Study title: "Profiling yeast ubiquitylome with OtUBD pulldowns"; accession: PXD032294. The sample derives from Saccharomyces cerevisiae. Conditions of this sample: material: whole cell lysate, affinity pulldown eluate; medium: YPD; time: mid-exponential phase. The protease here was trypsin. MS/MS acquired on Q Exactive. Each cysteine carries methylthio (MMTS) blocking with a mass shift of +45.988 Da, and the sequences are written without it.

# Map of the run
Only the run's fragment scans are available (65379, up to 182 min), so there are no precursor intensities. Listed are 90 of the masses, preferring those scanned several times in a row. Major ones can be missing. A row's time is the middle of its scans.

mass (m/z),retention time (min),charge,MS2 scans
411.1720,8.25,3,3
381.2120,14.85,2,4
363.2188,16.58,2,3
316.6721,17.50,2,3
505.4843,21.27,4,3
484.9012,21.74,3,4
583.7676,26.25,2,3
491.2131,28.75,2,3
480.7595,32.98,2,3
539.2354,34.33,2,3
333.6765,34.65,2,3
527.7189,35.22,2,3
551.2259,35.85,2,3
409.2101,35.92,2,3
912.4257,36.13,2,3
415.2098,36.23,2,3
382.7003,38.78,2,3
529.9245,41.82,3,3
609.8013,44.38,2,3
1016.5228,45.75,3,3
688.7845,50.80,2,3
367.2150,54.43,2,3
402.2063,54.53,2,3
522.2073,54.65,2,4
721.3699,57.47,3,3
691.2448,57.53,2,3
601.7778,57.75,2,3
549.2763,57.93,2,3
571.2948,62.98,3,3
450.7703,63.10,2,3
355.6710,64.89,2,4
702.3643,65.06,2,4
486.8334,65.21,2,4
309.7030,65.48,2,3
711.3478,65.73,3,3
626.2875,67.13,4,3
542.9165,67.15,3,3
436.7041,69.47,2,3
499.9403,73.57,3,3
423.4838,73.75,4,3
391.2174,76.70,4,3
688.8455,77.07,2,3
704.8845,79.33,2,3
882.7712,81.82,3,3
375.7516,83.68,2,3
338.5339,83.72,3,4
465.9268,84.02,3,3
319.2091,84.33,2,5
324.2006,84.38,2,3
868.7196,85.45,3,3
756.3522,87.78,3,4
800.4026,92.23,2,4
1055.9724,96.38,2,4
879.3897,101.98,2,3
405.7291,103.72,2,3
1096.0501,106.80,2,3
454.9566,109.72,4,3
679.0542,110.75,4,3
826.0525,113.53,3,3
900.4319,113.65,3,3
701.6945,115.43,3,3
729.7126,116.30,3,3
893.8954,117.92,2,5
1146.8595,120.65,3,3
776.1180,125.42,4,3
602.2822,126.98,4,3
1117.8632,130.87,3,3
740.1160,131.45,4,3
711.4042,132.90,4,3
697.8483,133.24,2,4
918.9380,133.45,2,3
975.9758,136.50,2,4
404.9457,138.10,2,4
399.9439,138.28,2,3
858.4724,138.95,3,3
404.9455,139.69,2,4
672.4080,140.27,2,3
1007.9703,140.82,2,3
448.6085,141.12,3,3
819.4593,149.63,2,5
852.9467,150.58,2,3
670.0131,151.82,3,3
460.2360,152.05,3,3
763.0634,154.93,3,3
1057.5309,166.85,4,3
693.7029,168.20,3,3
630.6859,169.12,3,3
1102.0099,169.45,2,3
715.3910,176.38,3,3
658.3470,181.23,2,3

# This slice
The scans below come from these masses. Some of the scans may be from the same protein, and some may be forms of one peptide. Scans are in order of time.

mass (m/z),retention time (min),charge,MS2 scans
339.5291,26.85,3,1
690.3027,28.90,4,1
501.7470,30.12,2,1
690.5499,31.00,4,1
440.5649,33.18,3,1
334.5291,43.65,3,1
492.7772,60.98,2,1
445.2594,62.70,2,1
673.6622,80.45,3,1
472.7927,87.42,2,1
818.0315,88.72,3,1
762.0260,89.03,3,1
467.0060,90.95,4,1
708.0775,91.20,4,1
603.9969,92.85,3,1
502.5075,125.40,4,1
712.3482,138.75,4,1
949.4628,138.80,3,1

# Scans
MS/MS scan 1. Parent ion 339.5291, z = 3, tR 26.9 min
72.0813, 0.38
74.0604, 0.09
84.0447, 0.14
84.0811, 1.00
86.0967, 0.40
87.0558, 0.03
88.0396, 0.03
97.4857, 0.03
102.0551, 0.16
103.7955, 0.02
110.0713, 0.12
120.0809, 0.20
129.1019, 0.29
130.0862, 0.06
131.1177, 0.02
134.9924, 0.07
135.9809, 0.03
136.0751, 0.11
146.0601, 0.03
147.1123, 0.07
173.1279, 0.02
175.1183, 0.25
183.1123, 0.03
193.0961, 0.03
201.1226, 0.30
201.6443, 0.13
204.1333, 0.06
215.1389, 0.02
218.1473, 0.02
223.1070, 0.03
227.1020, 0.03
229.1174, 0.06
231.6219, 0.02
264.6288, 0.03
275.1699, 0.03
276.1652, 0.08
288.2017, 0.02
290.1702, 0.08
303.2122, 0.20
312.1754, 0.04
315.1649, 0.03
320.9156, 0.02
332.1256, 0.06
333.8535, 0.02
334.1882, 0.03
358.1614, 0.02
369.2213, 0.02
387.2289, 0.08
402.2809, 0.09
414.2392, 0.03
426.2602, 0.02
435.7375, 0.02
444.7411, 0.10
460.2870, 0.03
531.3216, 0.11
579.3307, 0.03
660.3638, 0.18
Marked peaks:
* 175.1183 = y1 +R
* 303.2122 = y2 +K
* 402.2809 = y3 +V
* 201.6443 = y3++
* 531.3216 = y4 +E
* 660.3638 = y5 +E
* 387.2289 = y6++ +L
* 444.7411 = y7++ +D
* 435.7375 = y7-H2O++
* 227.1020 = b2-NH3
* 333.8535 = parent-NH3+++
* 358.1614 = internal-DLE
* 72.0813 = immonium V
* 84.0447 = immonium E-H2O
* 84.0811 = immonium K-NH3
* 86.0967 = immonium L/I
* 88.0396 = immonium D
* 102.0551 = immonium E
ID: KDLEEVKR
Match probability: 0.99
Protein: Signal recognition particle subunit SEC65 (SEC65, P29478)

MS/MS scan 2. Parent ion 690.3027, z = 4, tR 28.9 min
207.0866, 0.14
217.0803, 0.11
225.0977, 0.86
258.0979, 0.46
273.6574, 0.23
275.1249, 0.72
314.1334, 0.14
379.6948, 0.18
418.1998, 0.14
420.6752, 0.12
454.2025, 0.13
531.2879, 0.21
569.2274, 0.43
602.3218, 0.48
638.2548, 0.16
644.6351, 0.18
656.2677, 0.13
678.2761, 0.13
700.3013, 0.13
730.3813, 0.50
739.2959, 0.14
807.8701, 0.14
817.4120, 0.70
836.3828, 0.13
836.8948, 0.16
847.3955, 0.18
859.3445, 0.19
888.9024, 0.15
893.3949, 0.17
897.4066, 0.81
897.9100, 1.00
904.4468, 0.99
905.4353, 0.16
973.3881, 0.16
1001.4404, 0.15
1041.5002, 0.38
Marked peaks:
* 418.1998 = y3 +NER
* 531.2879 = y4 +I
* 602.3218 = y5 +A
* 730.3813 = y6 +Q
* 817.4120 = y7 +S
* 904.4468 = y8 +S
* 1041.5002 = y9 +H
* 700.3013 = y12++ +END
* 807.8701 = y14++ +SK
* 836.3828 = y15++ +G
* 893.3949 = y16++ +N
* 1001.4404 = y18++ +TD
* 225.0977 = b2 +HS
* 454.2025 = b4 +TQ
* 569.2274 = b5 +D
* 656.2677 = b6 +S
* 973.3881 = b9 +TTD
* 859.3445 = b16++
* 207.0866 = b2-H2O
* 638.2548 = b6-H2O
* 739.2959 = b7-H2O
* 420.6752 = b8-H2O++
* 217.0803 = internal-TD
ID: HSTQDSTTDNGSKENDHSSQAINER
Match probability: 0.99
Protein: U3 small nucleolar RNA-associated protein 22 (UTP22, P53254)

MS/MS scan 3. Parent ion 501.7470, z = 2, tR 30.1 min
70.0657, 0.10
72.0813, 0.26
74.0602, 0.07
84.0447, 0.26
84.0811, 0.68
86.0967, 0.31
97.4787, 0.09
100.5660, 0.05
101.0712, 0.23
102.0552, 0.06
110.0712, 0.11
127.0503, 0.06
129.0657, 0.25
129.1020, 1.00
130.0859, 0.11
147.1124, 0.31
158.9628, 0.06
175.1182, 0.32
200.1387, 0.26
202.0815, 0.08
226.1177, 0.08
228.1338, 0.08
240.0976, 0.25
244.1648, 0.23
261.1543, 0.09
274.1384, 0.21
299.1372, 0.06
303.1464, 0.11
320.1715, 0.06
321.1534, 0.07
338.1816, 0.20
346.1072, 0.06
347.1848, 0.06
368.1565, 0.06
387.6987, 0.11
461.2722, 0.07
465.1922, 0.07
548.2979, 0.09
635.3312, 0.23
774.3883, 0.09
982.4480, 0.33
Marked peaks:
* 147.1124 = y1 +K
* 261.1543 = y2 +N
* 461.2722 = y4 +SL
* 548.2979 = y5 +S
* 635.3312 = y6 +S
* 240.0976 = b2 +[Gln->pyro-Glu]-QQ
* 368.1565 = b3 +Q
* 129.1020 = y1-H2O
* 130.0859 = y1-NH3
* 84.0447 = a1
* 84.0811 = immonium K-NH3
* 86.0967 = immonium L/I
* 101.0712 = immonium Q
ID: [Gln->pyro-Glu]-QQQSSSLNK
Match probability: 0.99
Protein: Phosphatase PSR1 (PSR1, Q07800)

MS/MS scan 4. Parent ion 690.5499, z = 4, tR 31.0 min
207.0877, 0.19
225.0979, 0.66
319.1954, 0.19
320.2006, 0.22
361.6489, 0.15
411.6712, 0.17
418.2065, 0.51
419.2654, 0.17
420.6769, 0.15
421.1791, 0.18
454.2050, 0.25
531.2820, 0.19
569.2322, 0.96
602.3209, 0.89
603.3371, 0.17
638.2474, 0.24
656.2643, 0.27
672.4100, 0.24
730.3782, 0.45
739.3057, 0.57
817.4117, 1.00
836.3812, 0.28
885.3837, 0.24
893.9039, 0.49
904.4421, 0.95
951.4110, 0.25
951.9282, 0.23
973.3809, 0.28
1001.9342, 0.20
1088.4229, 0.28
Compared with scan 2, this peptide measures about 0.99 Da heavier. The peaks in common include scan 2's b9, y3, y4, y5, y6, y7, y8 and y15++. Shifted by that mass, divided by the ion's charge: that scan's y16++ to 893.9039, y18++ to 1001.9342.
Marked peaks:
* 418.2065 = y3 +NER
* 531.2820 = y4 +I
* 602.3209 = y5 +A
* 730.3782 = y6 +Q
* 817.4117 = y7 +S
* 904.4421 = y8 +S
* 836.3812 = y15++
* 893.9039 = y16++ +N[Deamidated]
* 951.4110 = y17++ +D
* 1001.9342 = y18++ +T
* 225.0979 = b2 +HS
* 454.2050 = b4 +TQ
* 569.2322 = b5 +D
* 656.2643 = b6 +S
* 973.3809 = b9 +TTD
* 1088.4229 = b10 +N[Deamidated]
* 885.3837 = y16-NH3++
* 207.0877 = b2-H2O
* 638.2474 = b6-H2O
* 739.3057 = b7-H2O
* 420.6769 = b8-H2O++
ID: HSTQDSTTDN[Deamidated]GSKENDHSSQAINER
Match probability: 0.95
Protein: U3 small nucleolar RNA-associated protein 22 (UTP22, P53254)

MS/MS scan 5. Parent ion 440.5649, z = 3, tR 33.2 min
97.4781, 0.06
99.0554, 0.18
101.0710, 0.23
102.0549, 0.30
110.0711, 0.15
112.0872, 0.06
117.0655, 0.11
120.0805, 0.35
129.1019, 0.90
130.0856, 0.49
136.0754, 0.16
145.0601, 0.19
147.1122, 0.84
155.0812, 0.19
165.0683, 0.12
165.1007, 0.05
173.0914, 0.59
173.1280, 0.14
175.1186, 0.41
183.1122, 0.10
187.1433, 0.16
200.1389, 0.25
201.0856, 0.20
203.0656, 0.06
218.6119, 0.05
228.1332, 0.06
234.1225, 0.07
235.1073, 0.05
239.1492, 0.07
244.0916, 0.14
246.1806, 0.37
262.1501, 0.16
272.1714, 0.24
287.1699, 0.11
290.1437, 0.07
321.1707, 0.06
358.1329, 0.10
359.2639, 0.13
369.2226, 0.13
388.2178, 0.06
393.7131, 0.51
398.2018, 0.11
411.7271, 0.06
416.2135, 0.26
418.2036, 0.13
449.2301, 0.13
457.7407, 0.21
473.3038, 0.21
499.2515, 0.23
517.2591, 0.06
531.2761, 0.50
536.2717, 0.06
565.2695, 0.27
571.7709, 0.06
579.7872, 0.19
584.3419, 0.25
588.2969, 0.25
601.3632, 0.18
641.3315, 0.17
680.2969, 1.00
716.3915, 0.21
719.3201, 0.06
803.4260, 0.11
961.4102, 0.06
Marked peaks:
* 147.1122 = y1 +K
* 246.1806 = y2 +V
* 359.2639 = y3 +I
* 473.3038 = y4 +N
* 601.3632 = y5 +Q
* 716.3915 = y6 +D
* 803.4260 = y7 +S
* 200.1389 = b2 +KA
* 287.1699 = b3 +S
* 416.2135 = b4 +E
* 517.2591 = b5 +T
* 719.3201 = b7 +SD
* 961.4102 = b9 +QN
* 129.1019 = y1-H2O
* 130.0856 = y1-NH3
* 584.3419 = y5-NH3
* 183.1122 = b2-NH3
* 398.2018 = b4-H2O
* 499.2515 = b5-H2O
* 388.2178 = a4
* 358.1329 = internal-DQN
* 101.0710 = immonium Q
* 102.0549 = immonium E
ID: KASETSDQNIVK
Match probability: 0.99
Protein: U3 small nucleolar RNA-associated protein 22 (UTP22, P53254)

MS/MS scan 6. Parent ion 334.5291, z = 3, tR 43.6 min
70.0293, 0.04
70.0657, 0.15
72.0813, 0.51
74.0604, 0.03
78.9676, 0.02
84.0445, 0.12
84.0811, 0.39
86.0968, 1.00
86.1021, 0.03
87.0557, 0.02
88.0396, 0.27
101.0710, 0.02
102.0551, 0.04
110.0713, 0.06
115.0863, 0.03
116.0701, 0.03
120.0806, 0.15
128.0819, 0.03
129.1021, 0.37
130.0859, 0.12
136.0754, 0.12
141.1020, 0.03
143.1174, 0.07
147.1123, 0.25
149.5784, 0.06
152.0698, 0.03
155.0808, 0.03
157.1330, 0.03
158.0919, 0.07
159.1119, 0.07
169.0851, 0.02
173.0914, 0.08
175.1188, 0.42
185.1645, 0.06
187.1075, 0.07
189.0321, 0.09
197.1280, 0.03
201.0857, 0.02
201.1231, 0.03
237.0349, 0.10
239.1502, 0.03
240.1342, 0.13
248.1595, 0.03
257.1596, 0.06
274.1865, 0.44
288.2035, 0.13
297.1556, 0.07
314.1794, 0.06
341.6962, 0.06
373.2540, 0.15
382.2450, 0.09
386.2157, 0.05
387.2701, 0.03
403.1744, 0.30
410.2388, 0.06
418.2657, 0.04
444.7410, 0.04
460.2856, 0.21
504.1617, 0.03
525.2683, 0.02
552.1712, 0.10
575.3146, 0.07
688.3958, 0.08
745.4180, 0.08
Marked peaks:
* 175.1188 = y1 +R
* 274.1865 = y2 +V
* 373.2540 = y3 +V
* 460.2856 = y4 +S
* 575.3146 = y5 +D
* 688.3958 = y6 +I
* 745.4180 = y7 +G
* 257.1596 = b2 +QK
* 314.1794 = b3 +G
* 158.0919 = y1-NH3
* 239.1502 = b2-H2O
* 240.1342 = b2-NH3
* 120.0806 = b2-H2O++
* 297.1556 = b3-NH3
* 410.2388 = b4-NH3
* 525.2683 = b5-NH3
* 101.0710 = a1
* 159.1119 = internal-SV-CO
* 187.1075 = internal-SV
* 72.0813 = immonium V
* 84.0445 = immonium Q-NH3
* 84.0811 = immonium K-NH3
* 86.0968 = immonium L/I
* 88.0396 = immonium D
ID: QKGIDSVVR
Match probability: 0.99
Protein: Large ribosomal subunit protein eL32 (RPL32, P38061)

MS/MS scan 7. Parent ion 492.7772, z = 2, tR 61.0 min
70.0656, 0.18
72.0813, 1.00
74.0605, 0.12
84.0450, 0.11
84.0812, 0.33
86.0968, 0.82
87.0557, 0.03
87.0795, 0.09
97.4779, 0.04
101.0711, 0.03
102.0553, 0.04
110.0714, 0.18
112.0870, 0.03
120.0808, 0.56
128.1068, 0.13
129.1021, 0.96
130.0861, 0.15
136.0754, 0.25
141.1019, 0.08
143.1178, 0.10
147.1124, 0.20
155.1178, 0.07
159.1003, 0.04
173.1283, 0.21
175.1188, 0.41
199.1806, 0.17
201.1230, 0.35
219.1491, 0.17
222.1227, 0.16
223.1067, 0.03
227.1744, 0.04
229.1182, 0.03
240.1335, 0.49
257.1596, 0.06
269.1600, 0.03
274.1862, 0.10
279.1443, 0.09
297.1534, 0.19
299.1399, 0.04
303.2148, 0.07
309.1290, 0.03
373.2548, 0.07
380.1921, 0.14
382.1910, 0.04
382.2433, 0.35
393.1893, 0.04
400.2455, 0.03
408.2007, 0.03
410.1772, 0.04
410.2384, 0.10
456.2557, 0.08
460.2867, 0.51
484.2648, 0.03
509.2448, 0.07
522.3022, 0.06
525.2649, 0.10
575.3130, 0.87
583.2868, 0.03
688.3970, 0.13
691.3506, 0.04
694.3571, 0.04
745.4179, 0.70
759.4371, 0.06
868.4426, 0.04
Relative to scan 6, this peptide measures about 17.03 Da lighter. Shared peaks include scan 6's y1, y2, y3, y4, y5, y6 and y7. Shifted by that mass: scan 6's b2 to 240.1335, b3 to 297.1534.
Marked peaks:
* 175.1188 = y1 +R
* 274.1862 = y2 +V
* 373.2548 = y3 +V
* 460.2867 = y4 +S
* 575.3130 = y5 +D
* 688.3970 = y6 +I
* 745.4179 = y7 +G
* 240.1335 = b2 +[Gln->pyro-Glu]-QK
* 297.1534 = b3 +G
* 410.2384 = b4 +I
* 525.2649 = b5 +D
* 257.1596 = y2-NH3
* 222.1227 = b2-H2O
* 223.1067 = b2-NH3
* 279.1443 = b3-H2O
* 84.0450 = a1
* 269.1600 = a3
* 382.2433 = a4
* 484.2648 = parent-NH3++
* 201.1230 = internal-ID-CO
* 229.1182 = internal-ID
* 72.0813 = immonium V
* 84.0812 = immonium K-NH3
* 86.0968 = immonium L/I
* 101.0711 = immonium Q
* 112.0870 = immonium R-NH3
ID: [Gln->pyro-Glu]-QKGIDSVVR
Match probability: 0.99
Protein: Large ribosomal subunit protein eL32 (RPL32, P38061)

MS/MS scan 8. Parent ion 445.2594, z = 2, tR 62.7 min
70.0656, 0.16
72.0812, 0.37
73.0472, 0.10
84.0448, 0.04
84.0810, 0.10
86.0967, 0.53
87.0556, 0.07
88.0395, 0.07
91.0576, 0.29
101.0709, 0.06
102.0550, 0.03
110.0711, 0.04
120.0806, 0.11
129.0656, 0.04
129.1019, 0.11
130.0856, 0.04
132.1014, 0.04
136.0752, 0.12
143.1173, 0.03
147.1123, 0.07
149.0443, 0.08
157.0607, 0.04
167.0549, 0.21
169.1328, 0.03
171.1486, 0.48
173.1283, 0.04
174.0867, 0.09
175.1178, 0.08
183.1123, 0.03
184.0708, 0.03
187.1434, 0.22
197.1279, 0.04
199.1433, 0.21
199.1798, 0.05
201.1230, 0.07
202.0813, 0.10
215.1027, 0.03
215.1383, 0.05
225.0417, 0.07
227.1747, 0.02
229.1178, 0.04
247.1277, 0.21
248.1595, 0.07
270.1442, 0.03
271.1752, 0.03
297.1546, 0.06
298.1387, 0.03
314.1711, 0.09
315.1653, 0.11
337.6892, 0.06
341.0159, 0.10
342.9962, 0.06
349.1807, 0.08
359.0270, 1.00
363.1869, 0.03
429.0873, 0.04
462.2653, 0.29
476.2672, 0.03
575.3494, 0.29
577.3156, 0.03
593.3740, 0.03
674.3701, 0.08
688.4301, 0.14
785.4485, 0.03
Marked peaks:
* 175.1178 = y1 +R
* 349.1807 = y3 +SS
* 462.2653 = y4 +L
* 575.3494 = y5 +I
* 688.4301 = y6 +L
* 202.0813 = b2 +NS
* 315.1653 = b3 +L
* 184.0708 = b2-H2O
* 297.1546 = b3-H2O
* 298.1387 = b3-NH3
* 87.0556 = a1
* 174.0867 = a2
* 86.0967 = immonium L/I
ID: NSLILSSR
Match probability: 0.99
Protein: U3 small nucleolar RNA-associated protein 22 (UTP22, P53254)

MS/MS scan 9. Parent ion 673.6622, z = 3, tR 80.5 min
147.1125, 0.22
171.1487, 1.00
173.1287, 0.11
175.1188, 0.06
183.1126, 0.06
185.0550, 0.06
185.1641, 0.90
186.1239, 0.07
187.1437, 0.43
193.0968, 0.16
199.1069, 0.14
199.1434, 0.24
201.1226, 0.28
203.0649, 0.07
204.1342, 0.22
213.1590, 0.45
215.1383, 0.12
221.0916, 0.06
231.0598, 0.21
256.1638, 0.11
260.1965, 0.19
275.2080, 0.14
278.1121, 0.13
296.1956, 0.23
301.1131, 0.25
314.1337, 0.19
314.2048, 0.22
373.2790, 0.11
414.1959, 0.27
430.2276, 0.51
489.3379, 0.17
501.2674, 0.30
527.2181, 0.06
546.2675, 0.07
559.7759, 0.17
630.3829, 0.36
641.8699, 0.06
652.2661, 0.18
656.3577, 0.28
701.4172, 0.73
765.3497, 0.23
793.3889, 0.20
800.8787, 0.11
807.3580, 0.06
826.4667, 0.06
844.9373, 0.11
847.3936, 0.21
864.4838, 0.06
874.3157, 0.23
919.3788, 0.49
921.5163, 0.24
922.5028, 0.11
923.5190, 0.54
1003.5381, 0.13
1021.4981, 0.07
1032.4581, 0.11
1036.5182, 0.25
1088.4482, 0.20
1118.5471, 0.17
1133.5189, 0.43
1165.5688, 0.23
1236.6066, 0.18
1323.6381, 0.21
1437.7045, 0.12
Marked peaks:
* 147.1125 = y1 +K
* 275.2080 = y2 +K
* 489.3379 = y4 +TL
* 701.4172 = y6 +PD
* 864.4838 = y7 +Y
* 1036.5182 = y9 +DG
* 1165.5688 = y10 +E
* 1236.6066 = y11 +A
* 1323.6381 = y12 +S
* 800.8787 = y14++ +YN
* 199.1434 = b2 +VV
* 256.1638 = b3 +G
* 765.3497 = b7-H2O
* 171.1487 = a2
* 314.1337 = internal-PDT
ID: VVGYYNSAEDGYPDTLKK
Match probability: 0.99
Protein: N-terminal acetyltransferase B complex catalytic subunit NAT3 (NAT3, Q06504)

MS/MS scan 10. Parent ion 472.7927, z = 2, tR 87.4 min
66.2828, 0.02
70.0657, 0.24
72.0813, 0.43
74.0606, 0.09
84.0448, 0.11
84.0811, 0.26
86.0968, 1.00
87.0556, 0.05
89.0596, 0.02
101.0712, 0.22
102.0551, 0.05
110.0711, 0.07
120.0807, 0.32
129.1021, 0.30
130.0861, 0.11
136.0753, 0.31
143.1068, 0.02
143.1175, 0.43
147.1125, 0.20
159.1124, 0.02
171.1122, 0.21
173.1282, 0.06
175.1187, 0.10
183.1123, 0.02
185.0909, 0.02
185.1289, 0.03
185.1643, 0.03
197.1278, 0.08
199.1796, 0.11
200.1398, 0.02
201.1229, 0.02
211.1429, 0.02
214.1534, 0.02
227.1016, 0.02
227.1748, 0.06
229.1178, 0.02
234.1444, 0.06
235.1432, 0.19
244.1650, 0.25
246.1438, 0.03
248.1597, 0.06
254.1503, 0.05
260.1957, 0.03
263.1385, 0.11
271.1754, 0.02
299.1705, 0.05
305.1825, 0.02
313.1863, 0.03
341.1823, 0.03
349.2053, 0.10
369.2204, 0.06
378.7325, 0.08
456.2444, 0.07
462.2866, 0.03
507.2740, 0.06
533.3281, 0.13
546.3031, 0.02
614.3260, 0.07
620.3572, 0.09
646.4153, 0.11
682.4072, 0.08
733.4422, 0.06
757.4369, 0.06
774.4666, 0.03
Marked peaks:
* 147.1125 = y1 +K
* 248.1597 = y2 +T
* 349.2053 = y3 +T
* 462.2866 = y4 +L
* 533.3281 = y5 +A
* 646.4153 = y6 +I
* 774.4666 = y7 +Q
* 171.1122 = b2 +GL
* 299.1705 = b3 +Q
* 129.1021 = y1-H2O
* 130.0861 = y1-NH3
* 757.4369 = y7-NH3
* 378.7325 = y7-H2O++
* 143.1175 = a2
* 271.1754 = a3
* 313.1863 = internal-QIA
* 74.0606 = immonium T
* 84.0448 = immonium Q-NH3
* 84.0811 = immonium K-NH3
* 86.0968 = immonium L/I
* 101.0712 = immonium Q
ID: GLQIALTTK
Match probability: 0.99
Protein: Nuclear migration protein NUM1 (NUM1, Q00402)

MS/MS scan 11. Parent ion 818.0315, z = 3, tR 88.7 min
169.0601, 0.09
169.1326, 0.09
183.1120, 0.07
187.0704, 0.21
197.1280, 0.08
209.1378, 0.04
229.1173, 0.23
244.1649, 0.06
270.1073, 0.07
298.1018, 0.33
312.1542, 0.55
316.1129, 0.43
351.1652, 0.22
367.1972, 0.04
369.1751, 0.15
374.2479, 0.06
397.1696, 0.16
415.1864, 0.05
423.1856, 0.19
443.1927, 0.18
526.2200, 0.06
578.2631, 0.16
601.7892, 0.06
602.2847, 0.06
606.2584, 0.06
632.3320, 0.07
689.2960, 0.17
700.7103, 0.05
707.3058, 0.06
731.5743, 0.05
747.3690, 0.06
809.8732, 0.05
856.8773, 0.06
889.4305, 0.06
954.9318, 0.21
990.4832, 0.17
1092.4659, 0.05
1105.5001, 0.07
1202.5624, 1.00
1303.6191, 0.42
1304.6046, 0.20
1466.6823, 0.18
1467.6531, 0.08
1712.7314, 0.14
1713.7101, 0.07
Marked peaks:
* 374.2479 = y3 +ARK
* 632.3320 = y5 +EE
* 747.3690 = y6 +D
* 889.4305 = y8 +AA
* 990.4832 = y9 +T
* 1105.5001 = y10 +D
* 1202.5624 = y11 +P
* 601.7892 = y11++
* 1303.6191 = y12 +T
* 1466.6823 = y13 +Y
* 1712.7314 = y15 +DM
* 856.8773 = y15++
* 954.9318 = y17++ +PV
* 187.0704 = b2 +EG
* 316.1129 = b3 +E
* 415.1864 = b4 +V
* 169.0601 = b2-H2O
* 298.1018 = b3-H2O
* 397.1696 = b4-H2O
* 526.2200 = b5-H2O
* 169.1326 = internal-PV-CO
* 197.1280 = internal-PV
* 229.1173 = internal-EV
* 312.1542 = internal-PVD
* 443.1927 = internal-PVDM
* 606.2584 = internal-PVDMY
* 707.3058 = internal-PVDMYT
ID: EGEVEPVDMYTPDTAADEEARK
Match probability: 0.99
Protein: Pheromone alpha factor receptor (STE2, D6VTK4)

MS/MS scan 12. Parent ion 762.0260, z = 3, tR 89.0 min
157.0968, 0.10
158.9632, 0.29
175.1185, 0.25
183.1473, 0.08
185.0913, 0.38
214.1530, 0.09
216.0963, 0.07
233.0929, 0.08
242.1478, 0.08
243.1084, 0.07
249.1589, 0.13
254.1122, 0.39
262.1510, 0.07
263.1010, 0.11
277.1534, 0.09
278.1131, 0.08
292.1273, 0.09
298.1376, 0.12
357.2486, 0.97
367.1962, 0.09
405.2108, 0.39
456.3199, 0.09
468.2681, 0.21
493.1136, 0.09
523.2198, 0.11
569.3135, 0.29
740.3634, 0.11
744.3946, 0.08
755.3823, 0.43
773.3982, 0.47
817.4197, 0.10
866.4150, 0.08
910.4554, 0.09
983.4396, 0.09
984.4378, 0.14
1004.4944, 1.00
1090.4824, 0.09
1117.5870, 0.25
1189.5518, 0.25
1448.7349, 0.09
Marked peaks: no assignments
ID: none found

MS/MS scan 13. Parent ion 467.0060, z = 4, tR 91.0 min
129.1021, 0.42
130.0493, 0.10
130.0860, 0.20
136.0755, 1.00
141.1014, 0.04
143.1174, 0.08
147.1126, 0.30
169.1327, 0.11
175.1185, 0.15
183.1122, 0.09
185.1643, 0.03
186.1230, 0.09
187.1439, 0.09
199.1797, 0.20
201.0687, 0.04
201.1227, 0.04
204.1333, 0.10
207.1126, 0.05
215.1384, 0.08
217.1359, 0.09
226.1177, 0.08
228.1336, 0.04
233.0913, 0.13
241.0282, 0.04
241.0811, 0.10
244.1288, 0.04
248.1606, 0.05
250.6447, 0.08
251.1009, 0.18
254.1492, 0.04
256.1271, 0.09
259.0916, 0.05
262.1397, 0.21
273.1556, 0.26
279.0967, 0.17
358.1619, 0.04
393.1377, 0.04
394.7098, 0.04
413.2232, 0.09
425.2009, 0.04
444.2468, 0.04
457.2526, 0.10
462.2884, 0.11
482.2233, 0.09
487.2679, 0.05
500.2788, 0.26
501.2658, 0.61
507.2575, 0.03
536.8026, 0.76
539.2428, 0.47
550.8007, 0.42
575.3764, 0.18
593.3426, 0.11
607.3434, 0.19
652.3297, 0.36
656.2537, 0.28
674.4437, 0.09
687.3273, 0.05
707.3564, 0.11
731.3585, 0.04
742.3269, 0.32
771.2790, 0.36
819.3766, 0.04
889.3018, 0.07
Marked peaks:
* 147.1126 = y1 +K
* 262.1397 = y2 +D
* 425.2009 = y3 +Y
* 482.2233 = y4 +G
* 539.2428 = y5 +G
* 652.3297 = y6 +I
* 394.7098 = b6++
* 444.2468 = b7++ +V
* 501.2658 = b8++ +N
* 550.8007 = b9++ +V
* 607.3434 = b10++ +L
* 129.1021 = y1-H2O
* 130.0860 = y1-NH3
* 244.1288 = y2-H2O
* 228.1336 = internal-IGG
* 393.1377 = internal-GGYD
* 136.0755 = immonium Y
ID: SRRPYQVNVLIGGYDK
Match probability: 0.99
Protein: Proteasome subunit beta type-4 (PRE1, P22141)

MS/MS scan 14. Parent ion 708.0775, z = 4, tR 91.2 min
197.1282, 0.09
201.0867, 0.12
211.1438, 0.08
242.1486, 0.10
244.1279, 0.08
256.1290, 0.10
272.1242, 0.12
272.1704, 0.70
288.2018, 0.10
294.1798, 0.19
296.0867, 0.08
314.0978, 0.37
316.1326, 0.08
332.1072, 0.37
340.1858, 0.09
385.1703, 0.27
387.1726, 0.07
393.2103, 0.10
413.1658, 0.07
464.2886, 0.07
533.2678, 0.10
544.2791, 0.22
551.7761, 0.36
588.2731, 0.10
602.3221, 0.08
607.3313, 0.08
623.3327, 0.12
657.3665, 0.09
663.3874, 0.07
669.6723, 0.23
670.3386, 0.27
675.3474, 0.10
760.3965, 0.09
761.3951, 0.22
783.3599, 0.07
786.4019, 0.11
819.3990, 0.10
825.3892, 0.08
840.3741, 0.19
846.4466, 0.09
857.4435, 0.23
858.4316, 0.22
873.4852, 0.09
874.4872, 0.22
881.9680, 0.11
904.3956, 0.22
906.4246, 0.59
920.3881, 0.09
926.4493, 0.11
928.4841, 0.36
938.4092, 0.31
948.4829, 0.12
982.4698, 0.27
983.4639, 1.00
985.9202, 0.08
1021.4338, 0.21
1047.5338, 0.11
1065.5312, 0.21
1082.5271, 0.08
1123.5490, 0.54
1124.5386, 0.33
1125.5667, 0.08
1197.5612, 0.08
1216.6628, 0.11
Marked peaks:
* 1123.5490 = y9
* 904.3956 = y15++
* 985.9202 = y16++ +Y
* 1021.4338 = y17++ +A
* 242.1486 = b3 +GLA
* 786.4019 = b9
* 857.4435 = b10 +A
ID: GLAEAAATTAYEDSESHPQIEEQSHR isolated at M+2
Match probability: 0.60
Other contenders: other (confidence 0.40)
Protein: Nuclear migration protein NUM1 (NUM1, Q00402), if the peptide is right

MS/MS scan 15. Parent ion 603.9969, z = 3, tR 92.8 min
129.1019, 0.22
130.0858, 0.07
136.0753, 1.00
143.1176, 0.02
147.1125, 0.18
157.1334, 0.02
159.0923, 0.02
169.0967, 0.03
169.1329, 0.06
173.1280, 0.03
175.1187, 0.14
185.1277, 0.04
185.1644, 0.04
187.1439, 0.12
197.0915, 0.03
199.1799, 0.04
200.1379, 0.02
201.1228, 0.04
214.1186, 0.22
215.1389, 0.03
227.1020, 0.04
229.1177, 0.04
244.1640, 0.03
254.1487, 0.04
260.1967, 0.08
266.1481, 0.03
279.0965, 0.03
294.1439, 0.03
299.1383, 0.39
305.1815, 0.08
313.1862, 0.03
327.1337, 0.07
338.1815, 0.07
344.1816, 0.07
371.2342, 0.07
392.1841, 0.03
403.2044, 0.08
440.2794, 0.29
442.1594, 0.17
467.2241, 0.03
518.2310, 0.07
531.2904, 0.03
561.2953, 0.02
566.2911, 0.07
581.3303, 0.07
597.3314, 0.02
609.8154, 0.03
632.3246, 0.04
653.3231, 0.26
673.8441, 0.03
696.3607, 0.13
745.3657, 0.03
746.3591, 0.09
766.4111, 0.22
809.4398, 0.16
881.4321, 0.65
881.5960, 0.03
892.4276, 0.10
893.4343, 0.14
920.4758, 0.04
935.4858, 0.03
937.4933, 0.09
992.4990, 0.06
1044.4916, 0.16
Marked peaks:
* 147.1125 = y1 +K
* 305.1815 = y3 +GT
* 581.3303 = y5 +YL
* 696.3607 = y6 +D
* 809.4398 = y7 +I
* 937.4933 = y8 +Q
* 561.2953 = y14+++
* 371.2342 = b3 +KNK
* 597.3314 = b5 +PE
* 129.1019 = y1-H2O
* 130.0858 = y1-NH3
* 201.1228 = y4-NH3++
* 920.4758 = y8-NH3
* 392.1841 = internal-IDY
* 136.0753 = immonium Y
ID: KNKPELYQIDYLGTK
Match probability: 0.99
Protein: Proteasome subunit beta type-4 (PRE1, P22141)

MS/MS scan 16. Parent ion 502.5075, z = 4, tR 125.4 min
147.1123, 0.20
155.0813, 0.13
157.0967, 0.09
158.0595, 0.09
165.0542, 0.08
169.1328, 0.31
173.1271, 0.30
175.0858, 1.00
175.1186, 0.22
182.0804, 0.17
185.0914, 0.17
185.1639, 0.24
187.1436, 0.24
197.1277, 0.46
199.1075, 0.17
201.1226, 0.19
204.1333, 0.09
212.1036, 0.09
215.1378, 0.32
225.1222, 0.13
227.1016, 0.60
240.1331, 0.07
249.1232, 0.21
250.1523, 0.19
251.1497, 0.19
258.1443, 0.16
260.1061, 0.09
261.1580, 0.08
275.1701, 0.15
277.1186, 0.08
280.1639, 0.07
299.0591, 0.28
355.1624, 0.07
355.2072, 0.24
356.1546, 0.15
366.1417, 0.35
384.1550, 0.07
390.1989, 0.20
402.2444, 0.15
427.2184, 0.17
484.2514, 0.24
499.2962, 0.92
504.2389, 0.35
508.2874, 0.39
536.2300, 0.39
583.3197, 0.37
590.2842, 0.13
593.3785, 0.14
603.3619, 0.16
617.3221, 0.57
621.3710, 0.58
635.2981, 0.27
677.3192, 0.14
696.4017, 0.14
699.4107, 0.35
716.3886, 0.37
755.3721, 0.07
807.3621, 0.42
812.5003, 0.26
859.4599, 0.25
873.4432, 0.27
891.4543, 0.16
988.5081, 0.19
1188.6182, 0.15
Marked peaks:
* 147.1123 = y1 +K
* 355.2072 = y3 +HA
* 484.2514 = y4 +E
* 583.3197 = y5 +V
* 696.4017 = y6 +L
* 859.4599 = y7 +Y
* 988.5081 = y8 +E
* 1188.6182 = y10 +SL
* 258.1443 = b2 +KE
* 536.2300 = b4 +DY
* 635.2981 = b5 +V
* 201.1226 = y2-NH3
* 240.1331 = b2-H2O
* 355.1624 = b3-H2O
* 260.1061 = b4-NH3++
ID: KEDYVSPSLEYLVEHAK
Match probability: 0.99
Protein: Nuclear migration protein NUM1 (NUM1, Q00402)

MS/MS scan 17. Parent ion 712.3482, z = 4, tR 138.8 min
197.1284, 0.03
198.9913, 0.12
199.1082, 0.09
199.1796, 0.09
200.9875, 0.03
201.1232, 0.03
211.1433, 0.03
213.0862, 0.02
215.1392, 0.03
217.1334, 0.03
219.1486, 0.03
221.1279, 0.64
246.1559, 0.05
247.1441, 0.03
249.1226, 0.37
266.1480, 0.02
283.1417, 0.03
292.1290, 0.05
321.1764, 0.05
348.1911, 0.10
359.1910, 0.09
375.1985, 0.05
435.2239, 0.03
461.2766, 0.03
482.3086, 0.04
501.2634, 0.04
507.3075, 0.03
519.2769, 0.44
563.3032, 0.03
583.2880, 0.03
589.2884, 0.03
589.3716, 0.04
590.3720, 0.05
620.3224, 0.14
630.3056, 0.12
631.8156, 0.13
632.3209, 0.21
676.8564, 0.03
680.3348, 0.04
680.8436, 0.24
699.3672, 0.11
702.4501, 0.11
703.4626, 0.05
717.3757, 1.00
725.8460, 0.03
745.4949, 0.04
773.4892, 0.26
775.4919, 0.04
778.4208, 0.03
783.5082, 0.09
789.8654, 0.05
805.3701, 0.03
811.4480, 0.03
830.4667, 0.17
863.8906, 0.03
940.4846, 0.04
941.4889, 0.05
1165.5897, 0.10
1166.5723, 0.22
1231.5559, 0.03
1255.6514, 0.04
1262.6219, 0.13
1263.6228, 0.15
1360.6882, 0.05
Marked peaks:
* 321.1764 = y3 +SSK
* 519.2769 = y5 +PT
* 620.3224 = y6 +T
* 717.3757 = y7 +P
* 359.1910 = y7++
* 830.4667 = y8 +L
* 249.1226 = b2 +TF
* 348.1911 = b3 +V
* 435.2239 = b4 +S
* 789.8654 = b14++
* 501.2634 = y5-H2O
* 699.3672 = y7-H2O
* 941.4889 = y9-NH3
* 221.1279 = a2
* 199.1082 = internal-PT
* 211.1433 = internal-LP
* 219.1486 = internal-FV-CO
* 247.1441 = internal-FV
* 292.1290 = internal-YQ
ID: TFVSETADDIEKNQFYQLPTPTSSK
Match probability: 0.90
Protein: Pheromone alpha factor receptor (STE2, D6VTK4)

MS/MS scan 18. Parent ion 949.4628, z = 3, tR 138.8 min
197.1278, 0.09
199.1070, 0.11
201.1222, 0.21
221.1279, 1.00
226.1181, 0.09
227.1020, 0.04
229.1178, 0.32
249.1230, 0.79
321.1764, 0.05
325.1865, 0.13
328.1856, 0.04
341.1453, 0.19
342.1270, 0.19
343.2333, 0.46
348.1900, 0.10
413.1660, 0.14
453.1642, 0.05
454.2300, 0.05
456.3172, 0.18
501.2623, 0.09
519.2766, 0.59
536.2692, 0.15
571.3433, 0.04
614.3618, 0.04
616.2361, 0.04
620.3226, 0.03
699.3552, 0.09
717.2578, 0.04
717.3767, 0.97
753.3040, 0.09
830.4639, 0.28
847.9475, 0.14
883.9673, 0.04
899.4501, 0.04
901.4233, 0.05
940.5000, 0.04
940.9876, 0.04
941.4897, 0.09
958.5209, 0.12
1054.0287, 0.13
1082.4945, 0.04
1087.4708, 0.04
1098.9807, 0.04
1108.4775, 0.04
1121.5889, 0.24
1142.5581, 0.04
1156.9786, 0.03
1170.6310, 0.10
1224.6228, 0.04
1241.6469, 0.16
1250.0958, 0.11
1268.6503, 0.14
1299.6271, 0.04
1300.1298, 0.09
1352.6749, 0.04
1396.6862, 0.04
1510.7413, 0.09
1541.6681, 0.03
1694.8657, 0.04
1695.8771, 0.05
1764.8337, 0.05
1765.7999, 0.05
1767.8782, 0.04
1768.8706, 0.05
Same neutral mass as scan 17, in a different charge state and at about the same time. The peaks in common include that scan's b2, b3, y3, y5, y6, y7 and y8.
Marked peaks:
* 321.1764 = y3 +SSK
* 519.2766 = y5 +PT
* 620.3226 = y6 +T
* 717.3767 = y7 +P
* 830.4639 = y8 +L
* 958.5209 = y9 +Q
* 1121.5889 = y10 +Y
* 1268.6503 = y11 +F
* 1510.7413 = y13 +NQ
* 1767.8782 = y15 +EK
* 940.9876 = y16++ +I
* 1250.0958 = y22++
* 1299.6271 = y23++ +V
* 249.1230 = b2 +TF
* 348.1900 = b3 +V
* 501.2623 = y5-H2O
* 699.3552 = y7-H2O
* 940.5000 = y9-H2O
* 941.4897 = y9-NH3
* 221.1279 = a2
* 199.1070 = internal-PT
* 201.1222 = internal-DI-CO
* 229.1178 = internal-DI
* 1300.1298 = y23++ isotope
* 1768.8706 = y15 isotope
ID: TFVSETADDIEKNQFYQLPTPTSSK
Match probability: 0.99
Protein: Pheromone alpha factor receptor (STE2, D6VTK4)

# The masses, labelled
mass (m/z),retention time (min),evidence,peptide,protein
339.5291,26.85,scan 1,KDLEEVKR,SEC65
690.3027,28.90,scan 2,HSTQDSTTDNGSKENDHSSQAINER,UTP22
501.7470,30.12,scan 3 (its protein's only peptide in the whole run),[Gln->pyro-Glu]-QQQSSSLNK,PSR1 (rests on one peptide)
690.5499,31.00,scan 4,HSTQDSTTDN[Deamidated]GSKENDHSSQAINER,UTP22
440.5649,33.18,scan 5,KASETSDQNIVK,UTP22
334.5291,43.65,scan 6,QKGIDSVVR,RPL32
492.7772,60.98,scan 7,[Gln->pyro-Glu]-QKGIDSVVR,RPL32
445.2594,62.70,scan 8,NSLILSSR,UTP22
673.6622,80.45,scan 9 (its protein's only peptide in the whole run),VVGYYNSAEDGYPDTLKK,NAT3 (rests on one peptide)
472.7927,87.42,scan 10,GLQIALTTK,NUM1
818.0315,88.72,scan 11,EGEVEPVDMYTPDTAADEEARK,STE2
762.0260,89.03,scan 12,unknown,-
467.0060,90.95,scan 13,SRRPYQVNVLIGGYDK,PRE1
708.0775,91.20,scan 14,GLAEAAATTAYEDSESHPQIEEQSHR isolated at M+2 (uncertain),"NUM1, if the peptide is right"
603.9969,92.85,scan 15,KNKPELYQIDYLGTK,PRE1
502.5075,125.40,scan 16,KEDYVSPSLEYLVEHAK,NUM1
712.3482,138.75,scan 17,TFVSETADDIEKNQFYQLPTPTSSK,STE2
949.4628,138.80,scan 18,TFVSETADDIEKNQFYQLPTPTSSK,STE2

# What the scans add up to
- Scans 2, 4, 5 and 8: 3 peptides of U3 small nucleolar RNA-associated protein 22 (UTP22, P53254). These scans cover residues 8-19, 24-48 and 1159-1166 of its 1237 residues.
- Scans 10 and 16: 2 peptides of Nuclear migration protein NUM1 (NUM1, Q00402). These scans cover residues 587-603 and 2436-2444 of its 2748 residues. Scan 14 may belong here too.
- Scans 11, 17 and 18: 2 peptides of Pheromone alpha factor receptor (STE2, D6VTK4). These scans cover residues 363-387 and 401-422 of its 431 residues.
- Scans 13 and 15: 2 peptides of Proteasome subunit beta type-4 (PRE1, P22141). These scans cover residues 94-109 and 111-125 of its 198 residues.